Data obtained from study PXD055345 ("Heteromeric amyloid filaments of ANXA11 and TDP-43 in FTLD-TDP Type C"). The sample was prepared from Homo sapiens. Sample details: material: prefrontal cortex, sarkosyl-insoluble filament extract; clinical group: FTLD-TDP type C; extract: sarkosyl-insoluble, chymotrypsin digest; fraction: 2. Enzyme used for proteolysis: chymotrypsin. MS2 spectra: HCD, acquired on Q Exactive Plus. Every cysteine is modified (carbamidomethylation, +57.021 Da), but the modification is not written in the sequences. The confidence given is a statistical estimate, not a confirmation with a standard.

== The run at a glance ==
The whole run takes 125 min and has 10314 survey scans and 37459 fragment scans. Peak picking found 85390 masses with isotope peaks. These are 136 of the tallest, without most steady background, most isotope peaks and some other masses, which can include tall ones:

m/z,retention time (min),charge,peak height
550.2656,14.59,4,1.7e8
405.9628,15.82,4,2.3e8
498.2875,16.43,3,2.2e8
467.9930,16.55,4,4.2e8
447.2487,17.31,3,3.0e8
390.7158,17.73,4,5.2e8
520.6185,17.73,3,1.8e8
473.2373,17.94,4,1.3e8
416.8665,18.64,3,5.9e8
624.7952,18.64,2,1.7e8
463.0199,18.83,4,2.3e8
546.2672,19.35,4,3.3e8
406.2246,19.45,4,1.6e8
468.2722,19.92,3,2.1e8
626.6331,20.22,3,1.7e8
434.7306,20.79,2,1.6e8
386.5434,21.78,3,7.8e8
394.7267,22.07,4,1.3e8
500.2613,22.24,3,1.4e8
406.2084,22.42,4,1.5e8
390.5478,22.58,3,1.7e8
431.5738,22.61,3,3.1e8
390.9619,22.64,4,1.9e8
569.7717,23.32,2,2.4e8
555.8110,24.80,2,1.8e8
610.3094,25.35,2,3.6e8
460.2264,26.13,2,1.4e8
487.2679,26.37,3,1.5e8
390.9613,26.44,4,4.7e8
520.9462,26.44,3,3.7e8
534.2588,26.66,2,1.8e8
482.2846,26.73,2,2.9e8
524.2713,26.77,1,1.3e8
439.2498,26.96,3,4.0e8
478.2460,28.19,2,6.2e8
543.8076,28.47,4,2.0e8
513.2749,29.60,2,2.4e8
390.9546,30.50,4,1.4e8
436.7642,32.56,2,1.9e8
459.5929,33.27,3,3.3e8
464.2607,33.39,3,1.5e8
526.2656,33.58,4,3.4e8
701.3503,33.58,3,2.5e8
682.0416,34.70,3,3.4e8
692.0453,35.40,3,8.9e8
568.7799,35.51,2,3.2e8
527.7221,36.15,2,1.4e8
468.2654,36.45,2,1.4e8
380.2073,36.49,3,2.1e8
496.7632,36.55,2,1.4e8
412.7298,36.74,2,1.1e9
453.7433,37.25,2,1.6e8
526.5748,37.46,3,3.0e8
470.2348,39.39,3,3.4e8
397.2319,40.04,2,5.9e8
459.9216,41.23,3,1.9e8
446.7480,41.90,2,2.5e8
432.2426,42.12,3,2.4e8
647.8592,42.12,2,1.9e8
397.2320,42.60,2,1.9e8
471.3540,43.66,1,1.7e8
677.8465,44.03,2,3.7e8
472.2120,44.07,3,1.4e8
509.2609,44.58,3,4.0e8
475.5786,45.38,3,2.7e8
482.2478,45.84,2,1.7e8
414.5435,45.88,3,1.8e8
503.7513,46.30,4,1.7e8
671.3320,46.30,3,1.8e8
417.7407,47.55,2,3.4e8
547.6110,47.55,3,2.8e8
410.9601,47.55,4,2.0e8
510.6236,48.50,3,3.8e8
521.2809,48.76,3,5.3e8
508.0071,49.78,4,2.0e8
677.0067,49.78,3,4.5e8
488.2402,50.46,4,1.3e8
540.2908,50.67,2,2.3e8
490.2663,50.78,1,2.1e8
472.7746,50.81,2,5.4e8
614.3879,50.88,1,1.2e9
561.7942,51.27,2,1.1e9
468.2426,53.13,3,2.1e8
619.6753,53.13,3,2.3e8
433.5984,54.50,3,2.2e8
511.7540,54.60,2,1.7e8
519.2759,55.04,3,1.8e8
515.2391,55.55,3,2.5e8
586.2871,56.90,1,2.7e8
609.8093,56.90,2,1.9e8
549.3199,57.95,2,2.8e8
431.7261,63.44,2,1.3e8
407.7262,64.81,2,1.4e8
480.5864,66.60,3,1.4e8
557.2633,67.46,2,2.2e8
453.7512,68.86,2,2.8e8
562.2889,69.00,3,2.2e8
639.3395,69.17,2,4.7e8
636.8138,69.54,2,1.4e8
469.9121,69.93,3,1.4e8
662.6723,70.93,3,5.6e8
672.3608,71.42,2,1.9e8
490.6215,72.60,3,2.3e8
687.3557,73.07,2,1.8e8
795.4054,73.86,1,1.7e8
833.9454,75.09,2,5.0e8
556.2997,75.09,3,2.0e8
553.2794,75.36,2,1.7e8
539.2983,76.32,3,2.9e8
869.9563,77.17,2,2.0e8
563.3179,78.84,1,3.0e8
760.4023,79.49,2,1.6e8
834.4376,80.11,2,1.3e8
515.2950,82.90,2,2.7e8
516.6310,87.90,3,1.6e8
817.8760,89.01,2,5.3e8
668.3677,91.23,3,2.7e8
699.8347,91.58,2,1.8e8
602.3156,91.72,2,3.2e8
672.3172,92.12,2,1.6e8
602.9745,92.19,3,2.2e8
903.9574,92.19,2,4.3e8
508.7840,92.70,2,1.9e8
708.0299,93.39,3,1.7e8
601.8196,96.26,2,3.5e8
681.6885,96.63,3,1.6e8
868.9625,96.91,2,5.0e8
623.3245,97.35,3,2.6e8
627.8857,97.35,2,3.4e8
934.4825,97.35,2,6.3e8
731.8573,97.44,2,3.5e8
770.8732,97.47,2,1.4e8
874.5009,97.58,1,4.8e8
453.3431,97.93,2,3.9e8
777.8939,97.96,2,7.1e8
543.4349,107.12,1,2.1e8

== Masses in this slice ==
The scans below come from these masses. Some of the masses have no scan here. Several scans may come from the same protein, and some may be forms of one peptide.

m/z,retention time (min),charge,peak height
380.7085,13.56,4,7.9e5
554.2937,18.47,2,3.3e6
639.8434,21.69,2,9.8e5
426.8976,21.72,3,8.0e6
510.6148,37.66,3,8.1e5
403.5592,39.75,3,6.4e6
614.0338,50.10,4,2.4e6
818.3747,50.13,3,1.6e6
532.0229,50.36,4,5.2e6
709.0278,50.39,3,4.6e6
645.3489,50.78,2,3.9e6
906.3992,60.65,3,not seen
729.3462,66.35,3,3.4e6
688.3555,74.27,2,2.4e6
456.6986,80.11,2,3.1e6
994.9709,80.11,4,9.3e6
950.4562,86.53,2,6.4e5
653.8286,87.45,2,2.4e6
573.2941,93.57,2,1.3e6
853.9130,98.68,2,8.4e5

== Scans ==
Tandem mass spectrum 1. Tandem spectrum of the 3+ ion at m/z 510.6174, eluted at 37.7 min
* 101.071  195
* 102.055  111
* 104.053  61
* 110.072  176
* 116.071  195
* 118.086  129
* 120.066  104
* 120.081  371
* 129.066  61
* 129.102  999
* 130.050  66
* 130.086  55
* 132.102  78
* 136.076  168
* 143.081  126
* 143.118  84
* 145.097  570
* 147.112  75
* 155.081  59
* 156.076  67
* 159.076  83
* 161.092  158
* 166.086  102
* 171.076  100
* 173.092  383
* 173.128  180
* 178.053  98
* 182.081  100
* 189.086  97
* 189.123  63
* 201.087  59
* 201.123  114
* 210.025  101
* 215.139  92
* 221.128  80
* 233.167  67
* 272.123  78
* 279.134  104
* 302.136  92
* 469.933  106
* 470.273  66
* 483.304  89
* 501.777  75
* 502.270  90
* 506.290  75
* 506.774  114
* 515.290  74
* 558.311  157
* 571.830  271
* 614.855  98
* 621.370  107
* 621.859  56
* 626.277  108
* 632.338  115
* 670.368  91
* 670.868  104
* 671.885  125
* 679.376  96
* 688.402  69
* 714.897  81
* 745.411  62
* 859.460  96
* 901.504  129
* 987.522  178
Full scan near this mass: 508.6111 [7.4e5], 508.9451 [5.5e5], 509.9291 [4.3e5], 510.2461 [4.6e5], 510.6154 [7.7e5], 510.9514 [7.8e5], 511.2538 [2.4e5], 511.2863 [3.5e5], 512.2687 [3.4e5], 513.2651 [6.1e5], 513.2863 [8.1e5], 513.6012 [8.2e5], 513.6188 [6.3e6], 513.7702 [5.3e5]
Peptide call: TAEIKQNLERGTAV
P(correct): 90%
From: Pre-mRNA-splicing factor SYF2 (SYF2, O95926)
Peak identities:
118.086	y1
189.123	y2
632.338	y6
859.460	y8
987.522	y9
558.311	y10^2+
614.855	y11^2+
679.376	y12^2+
714.897	y13^2+
173.092	b2
302.136	b3
670.368	y12-H2O^2+
670.868	y12-NH3^2+
155.081	b2-H2O
145.097	a2
101.071	immonium Q
102.055	immonium E

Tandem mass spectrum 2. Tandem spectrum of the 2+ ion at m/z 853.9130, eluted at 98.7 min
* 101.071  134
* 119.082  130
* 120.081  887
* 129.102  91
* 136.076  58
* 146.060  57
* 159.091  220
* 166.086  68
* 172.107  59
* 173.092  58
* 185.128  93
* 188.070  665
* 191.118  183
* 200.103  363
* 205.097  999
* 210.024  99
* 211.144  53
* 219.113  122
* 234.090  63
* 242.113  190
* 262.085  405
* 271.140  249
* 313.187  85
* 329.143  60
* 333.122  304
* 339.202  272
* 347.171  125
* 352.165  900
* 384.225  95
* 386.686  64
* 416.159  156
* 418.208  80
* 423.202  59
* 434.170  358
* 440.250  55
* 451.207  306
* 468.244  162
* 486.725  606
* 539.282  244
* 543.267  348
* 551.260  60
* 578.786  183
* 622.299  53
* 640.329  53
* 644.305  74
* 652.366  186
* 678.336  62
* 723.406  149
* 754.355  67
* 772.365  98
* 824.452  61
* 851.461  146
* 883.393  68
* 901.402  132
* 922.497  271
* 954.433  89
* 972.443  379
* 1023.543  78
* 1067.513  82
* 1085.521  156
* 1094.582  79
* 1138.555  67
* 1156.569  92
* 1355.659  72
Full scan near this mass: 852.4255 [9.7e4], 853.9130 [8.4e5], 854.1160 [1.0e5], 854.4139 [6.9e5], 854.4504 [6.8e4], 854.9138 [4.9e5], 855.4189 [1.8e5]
Peptide call: TCATPLQEALAQAFW
P(correct): 99%
From: Kynurenine--oxoglutarate transaminase 3 (KYAT3, Q6YP21)
Peak identities:
205.097	y1
352.165	y2
423.202	y3
551.260	y4
622.299	y5
262.085	b2
333.122	b3
434.170	b4
644.305	b6
772.365	b7
901.402	b8
972.443	b9
1085.521	b10
1156.569	b11
1355.659	b13
416.159	b4-H2O
754.355	b7-H2O
883.393	b8-H2O
954.433	b9-H2O
1067.513	b10-H2O
1138.555	b11-H2O
234.090	a2
172.107	int AQ-CO
173.092	int AT
185.128	int AL
191.118	int AF-CO
200.103	int AQ
211.144	int PL
219.113	int AF
271.140	int AQA
313.187	int LAQ
329.143	int QEA
339.202	int PLQ
347.171	int QAF
384.225	int ALAQ
418.208	int AQAF
440.250	int TPLQ
468.244	int PLQE
539.282	int PLQEA
652.366	int PLQEAL
101.071	immonium Q
120.081	immonium F
159.091	immonium W

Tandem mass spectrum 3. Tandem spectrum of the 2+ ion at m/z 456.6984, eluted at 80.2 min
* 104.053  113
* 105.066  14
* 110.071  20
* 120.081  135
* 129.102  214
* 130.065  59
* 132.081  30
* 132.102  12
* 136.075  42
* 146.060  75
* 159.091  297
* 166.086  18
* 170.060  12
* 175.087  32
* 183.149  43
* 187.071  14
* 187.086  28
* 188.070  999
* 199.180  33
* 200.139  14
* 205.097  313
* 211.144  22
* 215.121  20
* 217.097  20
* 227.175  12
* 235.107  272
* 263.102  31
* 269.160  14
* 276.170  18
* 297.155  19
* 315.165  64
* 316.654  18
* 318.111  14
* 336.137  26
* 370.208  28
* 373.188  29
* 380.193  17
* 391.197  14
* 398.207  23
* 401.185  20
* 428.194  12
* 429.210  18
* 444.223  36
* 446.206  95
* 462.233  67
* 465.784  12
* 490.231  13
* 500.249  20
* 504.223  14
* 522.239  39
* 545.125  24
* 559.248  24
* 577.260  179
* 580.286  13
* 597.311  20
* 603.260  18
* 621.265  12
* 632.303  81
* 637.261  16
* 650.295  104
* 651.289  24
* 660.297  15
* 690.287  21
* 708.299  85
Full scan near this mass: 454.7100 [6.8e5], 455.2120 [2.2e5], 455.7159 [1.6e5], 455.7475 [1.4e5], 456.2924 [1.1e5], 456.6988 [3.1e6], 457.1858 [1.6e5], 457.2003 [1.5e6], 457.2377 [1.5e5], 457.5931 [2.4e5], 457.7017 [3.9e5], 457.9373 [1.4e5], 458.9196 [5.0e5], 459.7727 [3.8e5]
Peptide call: DFKADMW
P(correct): 85%
From: STE20/SPS1-related proline-alanine-rich protein kinase (STK39, Q9UEW8)
Peak identities:
205.097	y1
336.137	y2
650.295	y5
263.102	b2
391.197	b3
462.233	b4
577.260	b5
708.299	b6
187.086	y1-H2O
373.188	b3-H2O
444.223	b4-H2O
559.248	b5-H2O
690.287	b6-H2O
235.107	a2
187.071	int AD
200.139	int KA
276.170	int FK
315.165	int KAD
318.111	int ADM
446.206	int KADM
104.053	immonium M
120.081	immonium F
159.091	immonium W

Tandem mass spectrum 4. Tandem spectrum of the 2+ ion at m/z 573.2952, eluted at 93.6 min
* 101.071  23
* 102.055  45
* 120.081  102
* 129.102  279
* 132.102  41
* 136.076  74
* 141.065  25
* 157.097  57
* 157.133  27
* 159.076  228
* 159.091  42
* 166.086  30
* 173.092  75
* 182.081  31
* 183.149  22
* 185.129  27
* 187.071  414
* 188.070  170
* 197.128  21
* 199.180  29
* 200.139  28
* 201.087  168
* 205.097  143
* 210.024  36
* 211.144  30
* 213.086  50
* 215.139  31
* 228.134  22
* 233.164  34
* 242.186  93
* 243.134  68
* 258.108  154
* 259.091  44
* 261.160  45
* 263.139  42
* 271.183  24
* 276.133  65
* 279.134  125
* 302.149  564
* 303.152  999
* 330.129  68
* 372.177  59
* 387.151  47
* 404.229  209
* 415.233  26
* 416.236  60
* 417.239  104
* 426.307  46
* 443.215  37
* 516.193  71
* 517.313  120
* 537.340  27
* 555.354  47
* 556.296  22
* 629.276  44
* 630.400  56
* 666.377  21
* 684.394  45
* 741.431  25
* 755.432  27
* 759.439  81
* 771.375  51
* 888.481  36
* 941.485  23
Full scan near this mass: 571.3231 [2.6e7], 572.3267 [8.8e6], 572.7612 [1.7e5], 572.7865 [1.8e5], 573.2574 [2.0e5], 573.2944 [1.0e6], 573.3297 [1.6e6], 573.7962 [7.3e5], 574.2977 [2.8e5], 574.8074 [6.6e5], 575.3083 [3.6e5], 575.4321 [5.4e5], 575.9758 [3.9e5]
Peptide call: DAAEEIIKAW
P(correct): 99%
From: Kynurenine--oxoglutarate transaminase 3 (KYAT3, Q6YP21)
Peak identities:
205.097	y1
276.133	y2
404.229	y3
517.313	y4
630.400	y5
759.439	y6
888.481	y7
187.071	b2
258.108	b3
387.151	b4
516.193	b5
629.276	b6
941.485	b9
741.431	y6-H2O
159.076	a2
330.129	int AEE
372.177	int EEI
426.307	int IIKA
443.215	int AEEI
102.055	immonium E
159.091	immonium W

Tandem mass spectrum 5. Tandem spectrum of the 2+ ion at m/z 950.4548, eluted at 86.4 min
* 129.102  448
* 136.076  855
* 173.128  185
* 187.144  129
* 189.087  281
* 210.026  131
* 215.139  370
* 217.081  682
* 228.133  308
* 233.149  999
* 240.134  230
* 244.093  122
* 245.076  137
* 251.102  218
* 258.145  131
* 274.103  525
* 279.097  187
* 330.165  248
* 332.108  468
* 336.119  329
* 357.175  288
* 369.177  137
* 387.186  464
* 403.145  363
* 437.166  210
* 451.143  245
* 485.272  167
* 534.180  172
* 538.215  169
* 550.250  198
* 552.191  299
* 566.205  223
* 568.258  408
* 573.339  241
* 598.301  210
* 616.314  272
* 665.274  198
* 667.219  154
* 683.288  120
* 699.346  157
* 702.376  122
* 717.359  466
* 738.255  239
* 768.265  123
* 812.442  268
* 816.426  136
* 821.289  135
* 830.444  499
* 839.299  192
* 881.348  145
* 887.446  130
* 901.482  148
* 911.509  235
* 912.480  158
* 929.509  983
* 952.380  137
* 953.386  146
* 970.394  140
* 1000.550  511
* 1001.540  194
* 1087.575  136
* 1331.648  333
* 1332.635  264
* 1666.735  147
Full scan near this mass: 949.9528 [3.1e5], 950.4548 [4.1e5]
Peptide call: INEKMTLVASEDYGDTL as its M+1 isotope
P(correct): 99%
From: Spectrin alpha chain, non-erythrocytic 1 (SPTAN1, Q13813)
Peak identities:
233.149	y2
568.258	y5
683.288	y6
970.394	y9
228.133	b2
357.175	b3
485.272	b4
616.314	b5
717.359	b6
830.444	b7
929.509	b8
1000.550	b9
1087.575	b10
1331.648	b12
215.139	y2-H2O
330.165	y3-H2O
387.186	y4-H2O
550.250	y5-H2O
665.274	y6-H2O
881.348	y8-H2O
952.380	y9-H2O
598.301	b5-H2O
699.346	b6-H2O
812.442	b7-H2O
911.509	b8-H2O
912.480	b8-NH3
189.087	int SE-CO
217.081	int SE
240.134	int EK-H2O
244.093	int NE
245.076	int ED
251.102	int DY-CO
258.145	int EK
274.103	int GDT
279.097	int DY
332.108	int SED
336.119	int DYG
403.145	int ASED
437.166	int YGDT
451.143	int DYGD
136.076	immonium Y
953.386	y9-H2O 13C

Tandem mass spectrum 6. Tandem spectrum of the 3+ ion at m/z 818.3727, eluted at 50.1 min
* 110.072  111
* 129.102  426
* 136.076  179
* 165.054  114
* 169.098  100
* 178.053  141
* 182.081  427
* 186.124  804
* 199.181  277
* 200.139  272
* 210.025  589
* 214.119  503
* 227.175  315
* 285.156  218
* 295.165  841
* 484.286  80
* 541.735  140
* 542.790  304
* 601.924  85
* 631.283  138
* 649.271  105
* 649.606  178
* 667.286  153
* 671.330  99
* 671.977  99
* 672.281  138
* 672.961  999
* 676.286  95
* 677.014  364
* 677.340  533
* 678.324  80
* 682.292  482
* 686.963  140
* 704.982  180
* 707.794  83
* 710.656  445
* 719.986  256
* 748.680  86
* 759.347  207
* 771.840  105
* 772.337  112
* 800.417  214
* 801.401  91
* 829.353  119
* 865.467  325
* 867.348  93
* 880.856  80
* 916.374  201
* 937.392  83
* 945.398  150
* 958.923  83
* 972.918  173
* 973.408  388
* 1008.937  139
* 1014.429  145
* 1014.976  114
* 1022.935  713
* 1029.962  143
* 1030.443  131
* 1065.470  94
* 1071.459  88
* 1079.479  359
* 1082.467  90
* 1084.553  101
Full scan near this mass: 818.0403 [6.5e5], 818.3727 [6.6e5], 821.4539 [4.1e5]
Peptide call: NVAKACDEGHCTAKDCAGVILY as its M+1 isotope
P(correct): 99%
From: Isovaleryl-CoA dehydrogenase, mitochondrial (IVD, P26440)
Peak identities:
182.081	y1
295.165	y2
214.119	b2
285.156	b3
484.286	b5
759.347	b7
945.398	b9
1082.467	b10
541.735	b10^2+
672.281	b12^2+
707.794	b13^2+
771.840	b14^2+
829.353	b15^2+
973.408	b18^2+
1022.935	b19^2+
1079.479	b20^2+
1014.429	b19-NH3^2+
186.124	a2
110.072	immonium H
136.076	immonium Y
772.337	b14^2+ 13C

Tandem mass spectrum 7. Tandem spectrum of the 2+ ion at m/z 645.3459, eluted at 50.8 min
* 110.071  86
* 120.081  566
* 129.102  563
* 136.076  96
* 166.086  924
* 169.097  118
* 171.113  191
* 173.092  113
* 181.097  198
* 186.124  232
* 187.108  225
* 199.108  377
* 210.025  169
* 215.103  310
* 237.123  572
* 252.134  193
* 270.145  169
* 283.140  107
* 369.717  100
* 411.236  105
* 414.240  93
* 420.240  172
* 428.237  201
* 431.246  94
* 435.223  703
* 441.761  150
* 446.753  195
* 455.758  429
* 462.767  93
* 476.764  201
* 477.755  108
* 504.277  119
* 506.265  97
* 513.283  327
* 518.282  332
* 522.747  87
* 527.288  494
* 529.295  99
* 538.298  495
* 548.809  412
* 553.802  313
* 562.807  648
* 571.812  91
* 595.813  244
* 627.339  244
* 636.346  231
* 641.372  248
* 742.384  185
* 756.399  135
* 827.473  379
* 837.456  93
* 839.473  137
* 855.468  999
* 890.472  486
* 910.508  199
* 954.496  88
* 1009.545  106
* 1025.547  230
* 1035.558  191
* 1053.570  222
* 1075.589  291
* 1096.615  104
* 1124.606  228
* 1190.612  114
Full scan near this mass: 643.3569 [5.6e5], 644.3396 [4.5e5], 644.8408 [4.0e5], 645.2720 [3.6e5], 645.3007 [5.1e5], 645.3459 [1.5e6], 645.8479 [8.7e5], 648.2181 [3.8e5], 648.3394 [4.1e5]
Peptide call: VDGKGRELPTAF
P(correct): 99%
From: Spectrin alpha chain, non-erythrocytic 1 (SPTAN1, Q13813)
Peak identities:
166.086	y1
237.123	y2
435.223	y4
890.472	y8
1075.589	y10
538.298	y10^2+
1190.612	y11
595.813	y11^2+
215.103	b2
742.384	b7
855.468	b8
428.237	b8^2+
476.764	b9^2+
1053.570	b10
527.288	b10^2+
1124.606	b11
562.807	b11^2+
529.295	y10-H2O^2+
837.456	b8-H2O
1035.558	b10-H2O
518.282	b10-H2O^2+
553.802	b11-H2O^2+
187.108	a2
827.473	a8
1096.615	a11
636.346	parent-H2O^2+
171.113	int PT-CO
173.092	int TA
181.097	int PT-H2O
186.124	int GK
199.108	int PT
252.134	int PTA-H2O
270.145	int PTA
120.081	immonium F

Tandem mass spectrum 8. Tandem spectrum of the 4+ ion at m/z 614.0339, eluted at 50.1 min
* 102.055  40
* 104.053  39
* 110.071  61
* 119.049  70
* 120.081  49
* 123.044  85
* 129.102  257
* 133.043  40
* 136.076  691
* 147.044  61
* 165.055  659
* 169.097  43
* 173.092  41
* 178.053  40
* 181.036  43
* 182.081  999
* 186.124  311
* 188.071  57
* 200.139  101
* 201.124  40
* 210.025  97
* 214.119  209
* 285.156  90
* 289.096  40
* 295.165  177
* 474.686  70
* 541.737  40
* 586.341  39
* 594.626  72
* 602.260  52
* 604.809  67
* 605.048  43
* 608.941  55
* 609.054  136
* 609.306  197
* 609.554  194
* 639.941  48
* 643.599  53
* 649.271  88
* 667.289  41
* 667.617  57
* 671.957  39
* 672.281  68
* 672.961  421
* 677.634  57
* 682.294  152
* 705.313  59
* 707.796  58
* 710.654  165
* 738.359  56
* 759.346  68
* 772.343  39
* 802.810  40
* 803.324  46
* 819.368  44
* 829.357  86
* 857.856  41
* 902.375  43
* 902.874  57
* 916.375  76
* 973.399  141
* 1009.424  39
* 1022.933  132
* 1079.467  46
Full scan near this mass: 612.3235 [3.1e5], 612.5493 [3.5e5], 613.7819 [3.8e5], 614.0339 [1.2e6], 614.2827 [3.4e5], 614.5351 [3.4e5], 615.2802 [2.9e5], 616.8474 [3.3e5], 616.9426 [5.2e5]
Peptide call: NVAKACDEGHCTAKDCAGVILY as its M+1 isotope
P(correct): 99%
From: Isovaleryl-CoA dehydrogenase, mitochondrial (IVD, P26440)
Peak identities:
182.081	y1
295.165	y2
214.119	b2
285.156	b3
759.346	b7
541.737	b10^2+
672.281	b12^2+
707.796	b13^2+
829.357	b15^2+
973.399	b18^2+
649.271	b18^3+
1022.933	b19^2+
682.294	b19^3+
186.124	a2
173.092	int TA
200.139	int AK
289.096	int CAG
102.055	immonium E
110.071	immonium H
133.043	immonium C(cam)
136.076	immonium Y

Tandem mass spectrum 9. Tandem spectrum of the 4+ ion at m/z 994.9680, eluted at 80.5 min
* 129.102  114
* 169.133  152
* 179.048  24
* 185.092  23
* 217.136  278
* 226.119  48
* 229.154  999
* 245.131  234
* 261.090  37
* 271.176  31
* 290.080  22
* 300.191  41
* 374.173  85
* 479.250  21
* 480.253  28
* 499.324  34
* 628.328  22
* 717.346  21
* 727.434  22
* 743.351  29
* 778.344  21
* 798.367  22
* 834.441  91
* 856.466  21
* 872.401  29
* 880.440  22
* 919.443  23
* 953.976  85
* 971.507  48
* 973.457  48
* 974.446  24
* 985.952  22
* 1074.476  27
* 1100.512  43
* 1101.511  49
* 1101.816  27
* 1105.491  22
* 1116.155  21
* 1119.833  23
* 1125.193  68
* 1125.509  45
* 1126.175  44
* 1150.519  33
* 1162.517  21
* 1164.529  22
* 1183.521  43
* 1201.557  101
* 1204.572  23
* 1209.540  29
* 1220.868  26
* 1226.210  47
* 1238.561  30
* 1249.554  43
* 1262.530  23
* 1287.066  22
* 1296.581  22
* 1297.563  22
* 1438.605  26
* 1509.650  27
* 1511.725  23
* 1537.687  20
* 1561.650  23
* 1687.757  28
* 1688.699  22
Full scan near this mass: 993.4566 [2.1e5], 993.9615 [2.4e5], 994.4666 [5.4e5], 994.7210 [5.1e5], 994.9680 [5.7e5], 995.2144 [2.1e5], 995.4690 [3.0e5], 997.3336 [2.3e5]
Peptide call: no confident match

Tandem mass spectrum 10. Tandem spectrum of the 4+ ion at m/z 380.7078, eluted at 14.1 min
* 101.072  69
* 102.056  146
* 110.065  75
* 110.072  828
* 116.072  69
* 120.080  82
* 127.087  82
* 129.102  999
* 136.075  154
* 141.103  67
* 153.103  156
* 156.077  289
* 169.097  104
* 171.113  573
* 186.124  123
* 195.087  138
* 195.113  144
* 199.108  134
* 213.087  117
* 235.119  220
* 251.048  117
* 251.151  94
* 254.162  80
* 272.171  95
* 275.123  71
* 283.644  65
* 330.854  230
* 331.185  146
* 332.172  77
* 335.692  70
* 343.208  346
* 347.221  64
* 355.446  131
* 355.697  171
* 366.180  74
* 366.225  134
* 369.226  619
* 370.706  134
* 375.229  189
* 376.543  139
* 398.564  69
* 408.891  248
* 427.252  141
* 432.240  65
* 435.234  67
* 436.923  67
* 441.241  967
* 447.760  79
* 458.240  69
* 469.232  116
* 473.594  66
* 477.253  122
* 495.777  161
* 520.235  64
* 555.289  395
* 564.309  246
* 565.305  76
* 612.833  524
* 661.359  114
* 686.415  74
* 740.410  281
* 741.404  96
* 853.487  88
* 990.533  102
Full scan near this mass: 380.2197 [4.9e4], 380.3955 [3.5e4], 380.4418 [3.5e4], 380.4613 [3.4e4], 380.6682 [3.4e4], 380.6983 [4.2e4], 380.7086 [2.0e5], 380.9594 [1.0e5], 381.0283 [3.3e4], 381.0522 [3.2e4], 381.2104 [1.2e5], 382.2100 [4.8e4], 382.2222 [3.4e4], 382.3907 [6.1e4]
Peptide call: TPPPHHIGKGEPRP
P(correct): 99%
From: NADH dehydrogenase [ubiquinone] iron-sulfur protein 5 (NDUFS5, O43920)
Peak identities:
116.072	y1
272.171	y2
369.226	y3
555.289	y5
740.410	y7
370.706	y7^2+
853.487	y8
427.252	y8^2+
990.533	y9
495.777	y9^2+
330.854	y9^3+
564.309	y10^2+
376.543	y10^3+
612.833	y11^2+
408.891	y11^3+
661.359	y12^2+
441.241	y12^3+
331.185	y12^4+
473.594	y13^3+
355.446	y13^4+
199.108	b2
254.162	y2-H2O
171.113	a2
186.124	int GK
195.113	int PP
235.119	int PH
251.151	int HI
275.123	int HH
332.172	int PPH
469.232	int PPHH
102.056	immonium E
110.072	immonium H
355.697	y13^4+ 13C

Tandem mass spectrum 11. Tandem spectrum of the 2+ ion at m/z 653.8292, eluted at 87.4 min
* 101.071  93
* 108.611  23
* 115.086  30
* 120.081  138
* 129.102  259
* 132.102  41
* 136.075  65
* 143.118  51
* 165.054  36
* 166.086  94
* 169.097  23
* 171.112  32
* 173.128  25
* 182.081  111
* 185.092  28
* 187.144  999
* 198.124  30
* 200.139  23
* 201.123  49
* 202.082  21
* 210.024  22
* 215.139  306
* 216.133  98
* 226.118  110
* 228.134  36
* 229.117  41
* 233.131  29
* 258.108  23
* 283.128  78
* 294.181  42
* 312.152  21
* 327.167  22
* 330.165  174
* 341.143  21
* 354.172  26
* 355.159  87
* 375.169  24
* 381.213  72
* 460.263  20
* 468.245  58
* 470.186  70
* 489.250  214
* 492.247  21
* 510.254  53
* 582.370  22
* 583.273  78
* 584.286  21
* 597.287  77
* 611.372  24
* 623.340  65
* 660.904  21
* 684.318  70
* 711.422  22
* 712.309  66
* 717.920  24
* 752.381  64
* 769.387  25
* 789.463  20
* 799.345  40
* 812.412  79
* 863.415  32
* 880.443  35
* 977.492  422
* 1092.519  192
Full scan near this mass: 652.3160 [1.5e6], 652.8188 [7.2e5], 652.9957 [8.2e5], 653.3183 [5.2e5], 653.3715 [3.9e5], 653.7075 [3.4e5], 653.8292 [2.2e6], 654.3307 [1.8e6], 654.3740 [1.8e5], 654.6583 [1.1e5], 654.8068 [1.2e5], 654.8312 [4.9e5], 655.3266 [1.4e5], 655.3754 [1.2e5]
Peptide call: TLDPQELESKF
P(correct): 99%
From: Kynurenine--oxoglutarate transaminase 3 (KYAT3, Q6YP21)
Peak identities:
166.086	y1
294.181	y2
381.213	y3
510.254	y4
623.340	y5
752.381	y6
880.443	y7
977.492	y8
489.250	y8^2+
1092.519	y9
215.139	b2
330.165	b3
684.318	b6
492.247	y4-H2O
863.415	y7-NH3
312.152	b3-H2O
187.144	a2
198.124	int PQ-CO
201.123	int LD-CO
216.133	int SK
226.118	int PQ
229.117	int LD
258.108	int QE
341.143	int DPQ
355.159	int PQE
468.245	int PQEL
470.186	int DPQE
597.287	int PQELE
101.071	immonium Q
120.081	immonium F

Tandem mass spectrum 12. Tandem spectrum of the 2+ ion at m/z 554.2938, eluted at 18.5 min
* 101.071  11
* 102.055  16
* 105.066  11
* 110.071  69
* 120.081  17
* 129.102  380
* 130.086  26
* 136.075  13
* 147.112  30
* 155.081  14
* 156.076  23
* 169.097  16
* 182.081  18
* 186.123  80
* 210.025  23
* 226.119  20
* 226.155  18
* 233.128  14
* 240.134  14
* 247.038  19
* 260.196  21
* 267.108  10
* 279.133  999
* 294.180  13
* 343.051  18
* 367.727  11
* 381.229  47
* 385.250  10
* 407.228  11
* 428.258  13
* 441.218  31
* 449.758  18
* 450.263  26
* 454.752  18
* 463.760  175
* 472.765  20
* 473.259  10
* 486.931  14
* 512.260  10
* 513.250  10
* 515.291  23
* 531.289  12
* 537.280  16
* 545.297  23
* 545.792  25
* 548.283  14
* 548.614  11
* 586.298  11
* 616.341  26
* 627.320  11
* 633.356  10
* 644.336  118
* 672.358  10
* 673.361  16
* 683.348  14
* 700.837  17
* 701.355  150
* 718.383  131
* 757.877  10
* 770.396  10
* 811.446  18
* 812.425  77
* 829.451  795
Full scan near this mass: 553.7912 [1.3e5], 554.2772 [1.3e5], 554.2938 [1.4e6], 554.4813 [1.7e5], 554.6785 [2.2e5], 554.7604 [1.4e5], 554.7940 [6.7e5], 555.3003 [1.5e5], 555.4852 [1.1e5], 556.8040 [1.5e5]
Peptide call: RALSSEGKPY
P(correct): 98%
From: Spectrin alpha chain, non-erythrocytic 1 (SPTAN1, Q13813)
Peak identities:
182.081	y1
279.133	y2
407.228	y3
428.258	b4
515.291	b5
644.336	b6
701.355	b7
829.451	b8
463.760	b9^2+
683.348	b7-H2O
811.446	b8-H2O
812.425	b8-NH3
454.752	b9-H2O^2+
616.341	a6
673.361	a7
186.123	int GK
226.155	int KP
102.055	immonium E
136.075	immonium Y

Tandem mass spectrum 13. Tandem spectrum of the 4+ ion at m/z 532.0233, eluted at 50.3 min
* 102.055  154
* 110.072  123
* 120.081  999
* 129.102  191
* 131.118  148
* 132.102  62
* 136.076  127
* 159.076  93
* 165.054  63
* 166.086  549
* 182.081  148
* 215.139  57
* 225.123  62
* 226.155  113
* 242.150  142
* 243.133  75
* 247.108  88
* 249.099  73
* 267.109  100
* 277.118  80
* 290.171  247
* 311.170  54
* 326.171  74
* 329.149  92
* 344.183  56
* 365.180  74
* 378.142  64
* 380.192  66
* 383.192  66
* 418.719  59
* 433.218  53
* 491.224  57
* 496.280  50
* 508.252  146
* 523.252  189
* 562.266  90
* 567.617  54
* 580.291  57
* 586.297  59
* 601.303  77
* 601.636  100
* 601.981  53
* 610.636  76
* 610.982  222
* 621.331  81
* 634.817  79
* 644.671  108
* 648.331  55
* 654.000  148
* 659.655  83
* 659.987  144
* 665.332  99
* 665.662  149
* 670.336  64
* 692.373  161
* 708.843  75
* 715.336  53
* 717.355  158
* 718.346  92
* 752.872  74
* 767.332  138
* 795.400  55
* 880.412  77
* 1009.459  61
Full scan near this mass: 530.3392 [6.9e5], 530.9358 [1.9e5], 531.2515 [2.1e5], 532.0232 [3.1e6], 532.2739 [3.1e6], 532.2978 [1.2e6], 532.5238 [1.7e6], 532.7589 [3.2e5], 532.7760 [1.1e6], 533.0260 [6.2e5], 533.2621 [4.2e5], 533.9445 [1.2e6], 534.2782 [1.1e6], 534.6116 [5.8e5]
Peptide call: LQEHLAPKAQEIDRSNEF
P(correct): 99%
From: Isovaleryl-CoA dehydrogenase, mitochondrial (IVD, P26440)
Peak identities:
166.086	y1
767.332	y6
880.412	y7
1009.459	y8
717.355	y12^2+
752.872	y13^2+
242.150	b2
508.252	b4
621.331	b5
311.170	b5^2+
692.373	b6
610.982	b16^3+
654.000	b17^3+
277.118	y2-H2O
708.843	y12-NH3^2+
225.123	b2-NH3
491.224	b4-NH3
215.139	int EI-CO
226.155	int PK
243.133	int EI
249.099	int EH-H2O
267.109	int EH
380.192	int EHL
102.055	immonium E
110.072	immonium H
120.081	immonium F

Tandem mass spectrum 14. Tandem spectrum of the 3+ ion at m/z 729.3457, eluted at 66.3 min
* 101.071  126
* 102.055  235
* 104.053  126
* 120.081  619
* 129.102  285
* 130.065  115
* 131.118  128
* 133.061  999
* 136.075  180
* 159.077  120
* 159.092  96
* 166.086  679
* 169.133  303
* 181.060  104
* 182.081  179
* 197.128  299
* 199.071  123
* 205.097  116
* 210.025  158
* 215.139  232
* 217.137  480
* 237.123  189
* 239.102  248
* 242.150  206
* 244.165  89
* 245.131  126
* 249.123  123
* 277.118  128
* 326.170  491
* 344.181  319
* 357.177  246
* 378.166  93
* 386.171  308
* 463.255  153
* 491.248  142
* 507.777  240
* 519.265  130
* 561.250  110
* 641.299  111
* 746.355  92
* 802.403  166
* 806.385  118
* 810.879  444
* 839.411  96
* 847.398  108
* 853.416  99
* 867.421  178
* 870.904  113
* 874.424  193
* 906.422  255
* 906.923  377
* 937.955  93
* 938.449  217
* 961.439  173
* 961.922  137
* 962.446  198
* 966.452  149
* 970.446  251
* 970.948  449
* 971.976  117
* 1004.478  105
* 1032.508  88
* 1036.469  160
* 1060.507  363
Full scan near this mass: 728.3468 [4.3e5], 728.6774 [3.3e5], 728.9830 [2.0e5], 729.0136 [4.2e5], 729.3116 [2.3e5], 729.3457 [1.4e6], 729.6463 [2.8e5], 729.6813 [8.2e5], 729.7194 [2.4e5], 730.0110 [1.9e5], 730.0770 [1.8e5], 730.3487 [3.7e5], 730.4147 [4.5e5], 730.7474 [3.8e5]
Peptide call: MISRETENVKSSEEIESAF
P(correct): 99%
From: Spectrin alpha chain, non-erythrocytic 1 (SPTAN1, Q13813)
Peak identities:
166.086	y1
237.123	y2
245.131	b2
847.398	b7
961.439	b8
1060.507	b9
746.355	b13^2+
810.879	b14^2+
867.421	b15^2+
962.446	y17-H2O^2+
966.452	b17-H2O^2+
217.137	a2
1032.508	a9
102.055	immonium E
104.053	immonium M
120.081	immonium F

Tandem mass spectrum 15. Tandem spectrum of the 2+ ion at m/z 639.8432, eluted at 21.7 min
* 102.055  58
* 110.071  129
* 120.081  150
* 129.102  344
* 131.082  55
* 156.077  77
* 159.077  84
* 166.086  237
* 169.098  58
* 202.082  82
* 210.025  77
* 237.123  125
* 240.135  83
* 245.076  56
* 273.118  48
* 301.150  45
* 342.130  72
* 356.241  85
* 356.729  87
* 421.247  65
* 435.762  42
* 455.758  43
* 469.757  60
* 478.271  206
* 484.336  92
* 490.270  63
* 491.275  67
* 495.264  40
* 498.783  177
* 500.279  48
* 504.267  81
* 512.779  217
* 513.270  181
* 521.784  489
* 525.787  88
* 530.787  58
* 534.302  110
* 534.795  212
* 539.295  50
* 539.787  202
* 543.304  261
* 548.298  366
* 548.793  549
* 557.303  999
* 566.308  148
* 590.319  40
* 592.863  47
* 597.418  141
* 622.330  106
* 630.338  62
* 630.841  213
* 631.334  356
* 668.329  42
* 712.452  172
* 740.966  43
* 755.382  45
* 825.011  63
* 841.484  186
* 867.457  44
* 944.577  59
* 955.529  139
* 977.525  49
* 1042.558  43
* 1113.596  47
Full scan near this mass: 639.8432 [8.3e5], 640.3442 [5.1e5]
Peptide call: RKAKLDENSAF
P(correct): 99%
From: Spectrin alpha chain, non-erythrocytic 1 (SPTAN1, Q13813)
Peak identities:
166.086	y1
237.123	y2
356.241	b3
484.336	b4
597.418	b5
712.452	b6
356.729	b6^2+
841.484	b7
421.247	b7^2+
955.529	b8
478.271	b8^2+
1042.558	b9
521.784	b9^2+
1113.596	b10
557.303	b10^2+
469.757	b8-NH3^2+
512.779	b9-H2O^2+
513.270	b9-NH3^2+
548.298	b10-H2O^2+
548.793	b10-NH3^2+
630.841	parent-H2O^2+
631.334	parent-NH3^2+
131.082	int SA-CO
159.077	int SA
202.082	int NS
245.076	int DE
273.118	int NSA
102.055	immonium E
120.081	immonium F

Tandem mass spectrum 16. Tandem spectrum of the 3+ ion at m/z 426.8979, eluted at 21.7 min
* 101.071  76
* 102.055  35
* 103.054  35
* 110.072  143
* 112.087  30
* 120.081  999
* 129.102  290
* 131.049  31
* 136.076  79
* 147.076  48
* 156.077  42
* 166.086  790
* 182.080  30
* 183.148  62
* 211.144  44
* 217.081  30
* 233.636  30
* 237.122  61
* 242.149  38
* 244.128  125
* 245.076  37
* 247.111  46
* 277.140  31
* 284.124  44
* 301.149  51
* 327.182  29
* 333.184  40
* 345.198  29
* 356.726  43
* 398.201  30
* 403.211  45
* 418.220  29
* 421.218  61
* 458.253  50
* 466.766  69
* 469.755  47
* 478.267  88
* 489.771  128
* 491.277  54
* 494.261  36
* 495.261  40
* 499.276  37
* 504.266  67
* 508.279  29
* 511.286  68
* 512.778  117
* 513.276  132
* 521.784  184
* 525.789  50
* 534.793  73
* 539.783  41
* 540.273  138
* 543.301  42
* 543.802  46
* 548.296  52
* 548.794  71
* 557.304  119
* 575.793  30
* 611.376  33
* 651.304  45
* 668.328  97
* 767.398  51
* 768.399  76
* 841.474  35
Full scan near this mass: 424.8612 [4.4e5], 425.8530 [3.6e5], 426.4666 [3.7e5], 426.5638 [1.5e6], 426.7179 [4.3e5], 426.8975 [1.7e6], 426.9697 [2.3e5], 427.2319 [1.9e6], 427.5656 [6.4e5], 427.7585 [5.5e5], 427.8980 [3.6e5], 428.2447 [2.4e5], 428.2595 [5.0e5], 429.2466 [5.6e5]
The same neutral mass as scan 15, at another charge and at about the same time. Recurring here: scan 15's b6^2+, b7, b8^2+, b9^2+, b10^2+, y1 and y2.
Peptide call: RKAKLDENSAF
P(correct): 98%
From: Spectrin alpha chain, non-erythrocytic 1 (SPTAN1, Q13813)
Peak identities:
166.086	y1
237.122	y2
356.726	b6^2+
841.474	b7
478.267	b8^2+
521.784	b9^2+
557.304	b10^2+
469.755	b8-NH3^2+
512.778	b9-H2O^2+
513.276	b9-NH3^2+
548.296	b10-H2O^2+
548.794	b10-NH3^2+
421.218	parent-NH3^3+
217.081	int DE-CO
245.076	int DE
102.055	immonium E
112.087	immonium R-NH3
120.081	immonium F

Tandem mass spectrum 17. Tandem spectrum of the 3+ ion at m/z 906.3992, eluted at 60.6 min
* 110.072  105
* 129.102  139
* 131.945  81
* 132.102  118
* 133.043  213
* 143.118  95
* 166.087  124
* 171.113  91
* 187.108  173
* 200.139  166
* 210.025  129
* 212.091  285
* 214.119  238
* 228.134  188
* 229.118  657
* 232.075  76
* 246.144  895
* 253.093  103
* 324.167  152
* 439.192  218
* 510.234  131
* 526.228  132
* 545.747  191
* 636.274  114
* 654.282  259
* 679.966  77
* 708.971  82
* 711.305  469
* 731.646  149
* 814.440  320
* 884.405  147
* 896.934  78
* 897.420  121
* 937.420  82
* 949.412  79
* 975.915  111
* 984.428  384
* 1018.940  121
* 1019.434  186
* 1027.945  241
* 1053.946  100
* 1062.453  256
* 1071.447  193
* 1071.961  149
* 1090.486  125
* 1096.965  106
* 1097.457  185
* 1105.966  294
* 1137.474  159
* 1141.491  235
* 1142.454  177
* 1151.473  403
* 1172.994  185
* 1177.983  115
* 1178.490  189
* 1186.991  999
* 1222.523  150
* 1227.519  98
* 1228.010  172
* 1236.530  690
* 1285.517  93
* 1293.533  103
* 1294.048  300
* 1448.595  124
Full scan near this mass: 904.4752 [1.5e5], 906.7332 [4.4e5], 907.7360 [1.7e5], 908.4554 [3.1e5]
Peptide call: SVHDSQGPPNANEDYREASSCAVNL
P(correct): 99%
From: STE20/SPS1-related proline-alanine-rich protein kinase (STK39, Q9UEW8)
Peak identities:
132.102	y1
246.144	y2
187.108	b2
324.167	b3
439.192	b4
526.228	b5
654.282	b6
711.305	b7
510.234	b10^2+
1090.486	b11
545.747	b11^2+
1448.595	b14
984.428	b18^2+
1027.945	b19^2+
1071.447	b20^2+
1151.473	b21^2+
1186.991	b22^2+
1236.530	b23^2+
1293.533	b24^2+
228.134	y2-H2O
229.118	y2-NH3
636.274	b6-H2O
975.915	b18-NH3^2+
1018.940	b19-H2O^2+
1062.453	b20-H2O^2+
1142.454	b21-H2O^2+
1177.983	b22-H2O^2+
1178.490	b22-NH3^2+
1227.519	b23-H2O^2+
1228.010	b23-NH3^2+
143.118	int AV-CO
171.113	int AV
214.119	int VN
232.075	int CA
253.093	int HD
110.072	immonium H
133.043	immonium C(cam)
1019.434	b19-H2O^2+ 13C

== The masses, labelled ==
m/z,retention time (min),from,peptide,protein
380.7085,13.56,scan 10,TPPPHHIGKGEPRP,NDUFS5
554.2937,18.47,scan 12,RALSSEGKPY,SPTAN1
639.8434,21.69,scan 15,RKAKLDENSAF,SPTAN1
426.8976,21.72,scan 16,RKAKLDENSAF,SPTAN1
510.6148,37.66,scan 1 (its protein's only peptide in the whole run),TAEIKQNLERGTAV,SYF2 (rests on one peptide)
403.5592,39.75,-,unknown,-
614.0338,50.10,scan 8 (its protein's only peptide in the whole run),NVAKACDEGHCTAKDCAGVILY as its M+1 isotope,IVD (rests on one peptide)
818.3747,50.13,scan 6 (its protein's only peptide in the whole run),NVAKACDEGHCTAKDCAGVILY as its M+1 isotope,IVD (rests on one peptide)
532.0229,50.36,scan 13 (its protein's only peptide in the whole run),LQEHLAPKAQEIDRSNEF,IVD (rests on one peptide)
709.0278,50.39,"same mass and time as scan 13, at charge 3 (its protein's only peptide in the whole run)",LQEHLAPKAQEIDRSNEF,IVD (rests on one peptide)
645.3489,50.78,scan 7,VDGKGRELPTAF,SPTAN1
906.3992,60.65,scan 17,SVHDSQGPPNANEDYREASSCAVNL,STK39
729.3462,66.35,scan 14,MISRETENVKSSEEIESAF,SPTAN1
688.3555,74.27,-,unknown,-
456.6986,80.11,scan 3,DFKADMW,STK39
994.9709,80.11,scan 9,unknown,-
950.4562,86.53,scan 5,INEKMTLVASEDYGDTL as its M+1 isotope,SPTAN1
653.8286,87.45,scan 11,TLDPQELESKF,KYAT3
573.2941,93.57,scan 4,DAAEEIIKAW,KYAT3
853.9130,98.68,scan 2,TCATPLQEALAQAFW,KYAT3

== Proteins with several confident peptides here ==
- Scans 2, 4 and 11: 3 peptides of Kynurenine--oxoglutarate transaminase 3 (KYAT3, Q6YP21). These scans cover residues 194-204, 312-326 and 440-449 of its 454 residues.
- Scans 3 and 17: 2 peptides of STE20/SPS1-related proline-alanine-rich protein kinase (STK39, Q9UEW8). These scans cover residues 251-257 and 430-454 of its 545 residues.
- Scans 5, 7, 12, 14, 15 and 16: 5 peptides of Spectrin alpha chain, non-erythrocytic 1 (SPTAN1, Q13813). These scans cover residues 1886-1902, 1968-1978, 2395-2423 and 2449-2460 of its 2472 residues.
- Scans 6, 8 and 13: 2 peptides of Isovaleryl-CoA dehydrogenase, mitochondrial (IVD, P26440). These scans cover residues 60-77 and 345-366 of its 426 residues.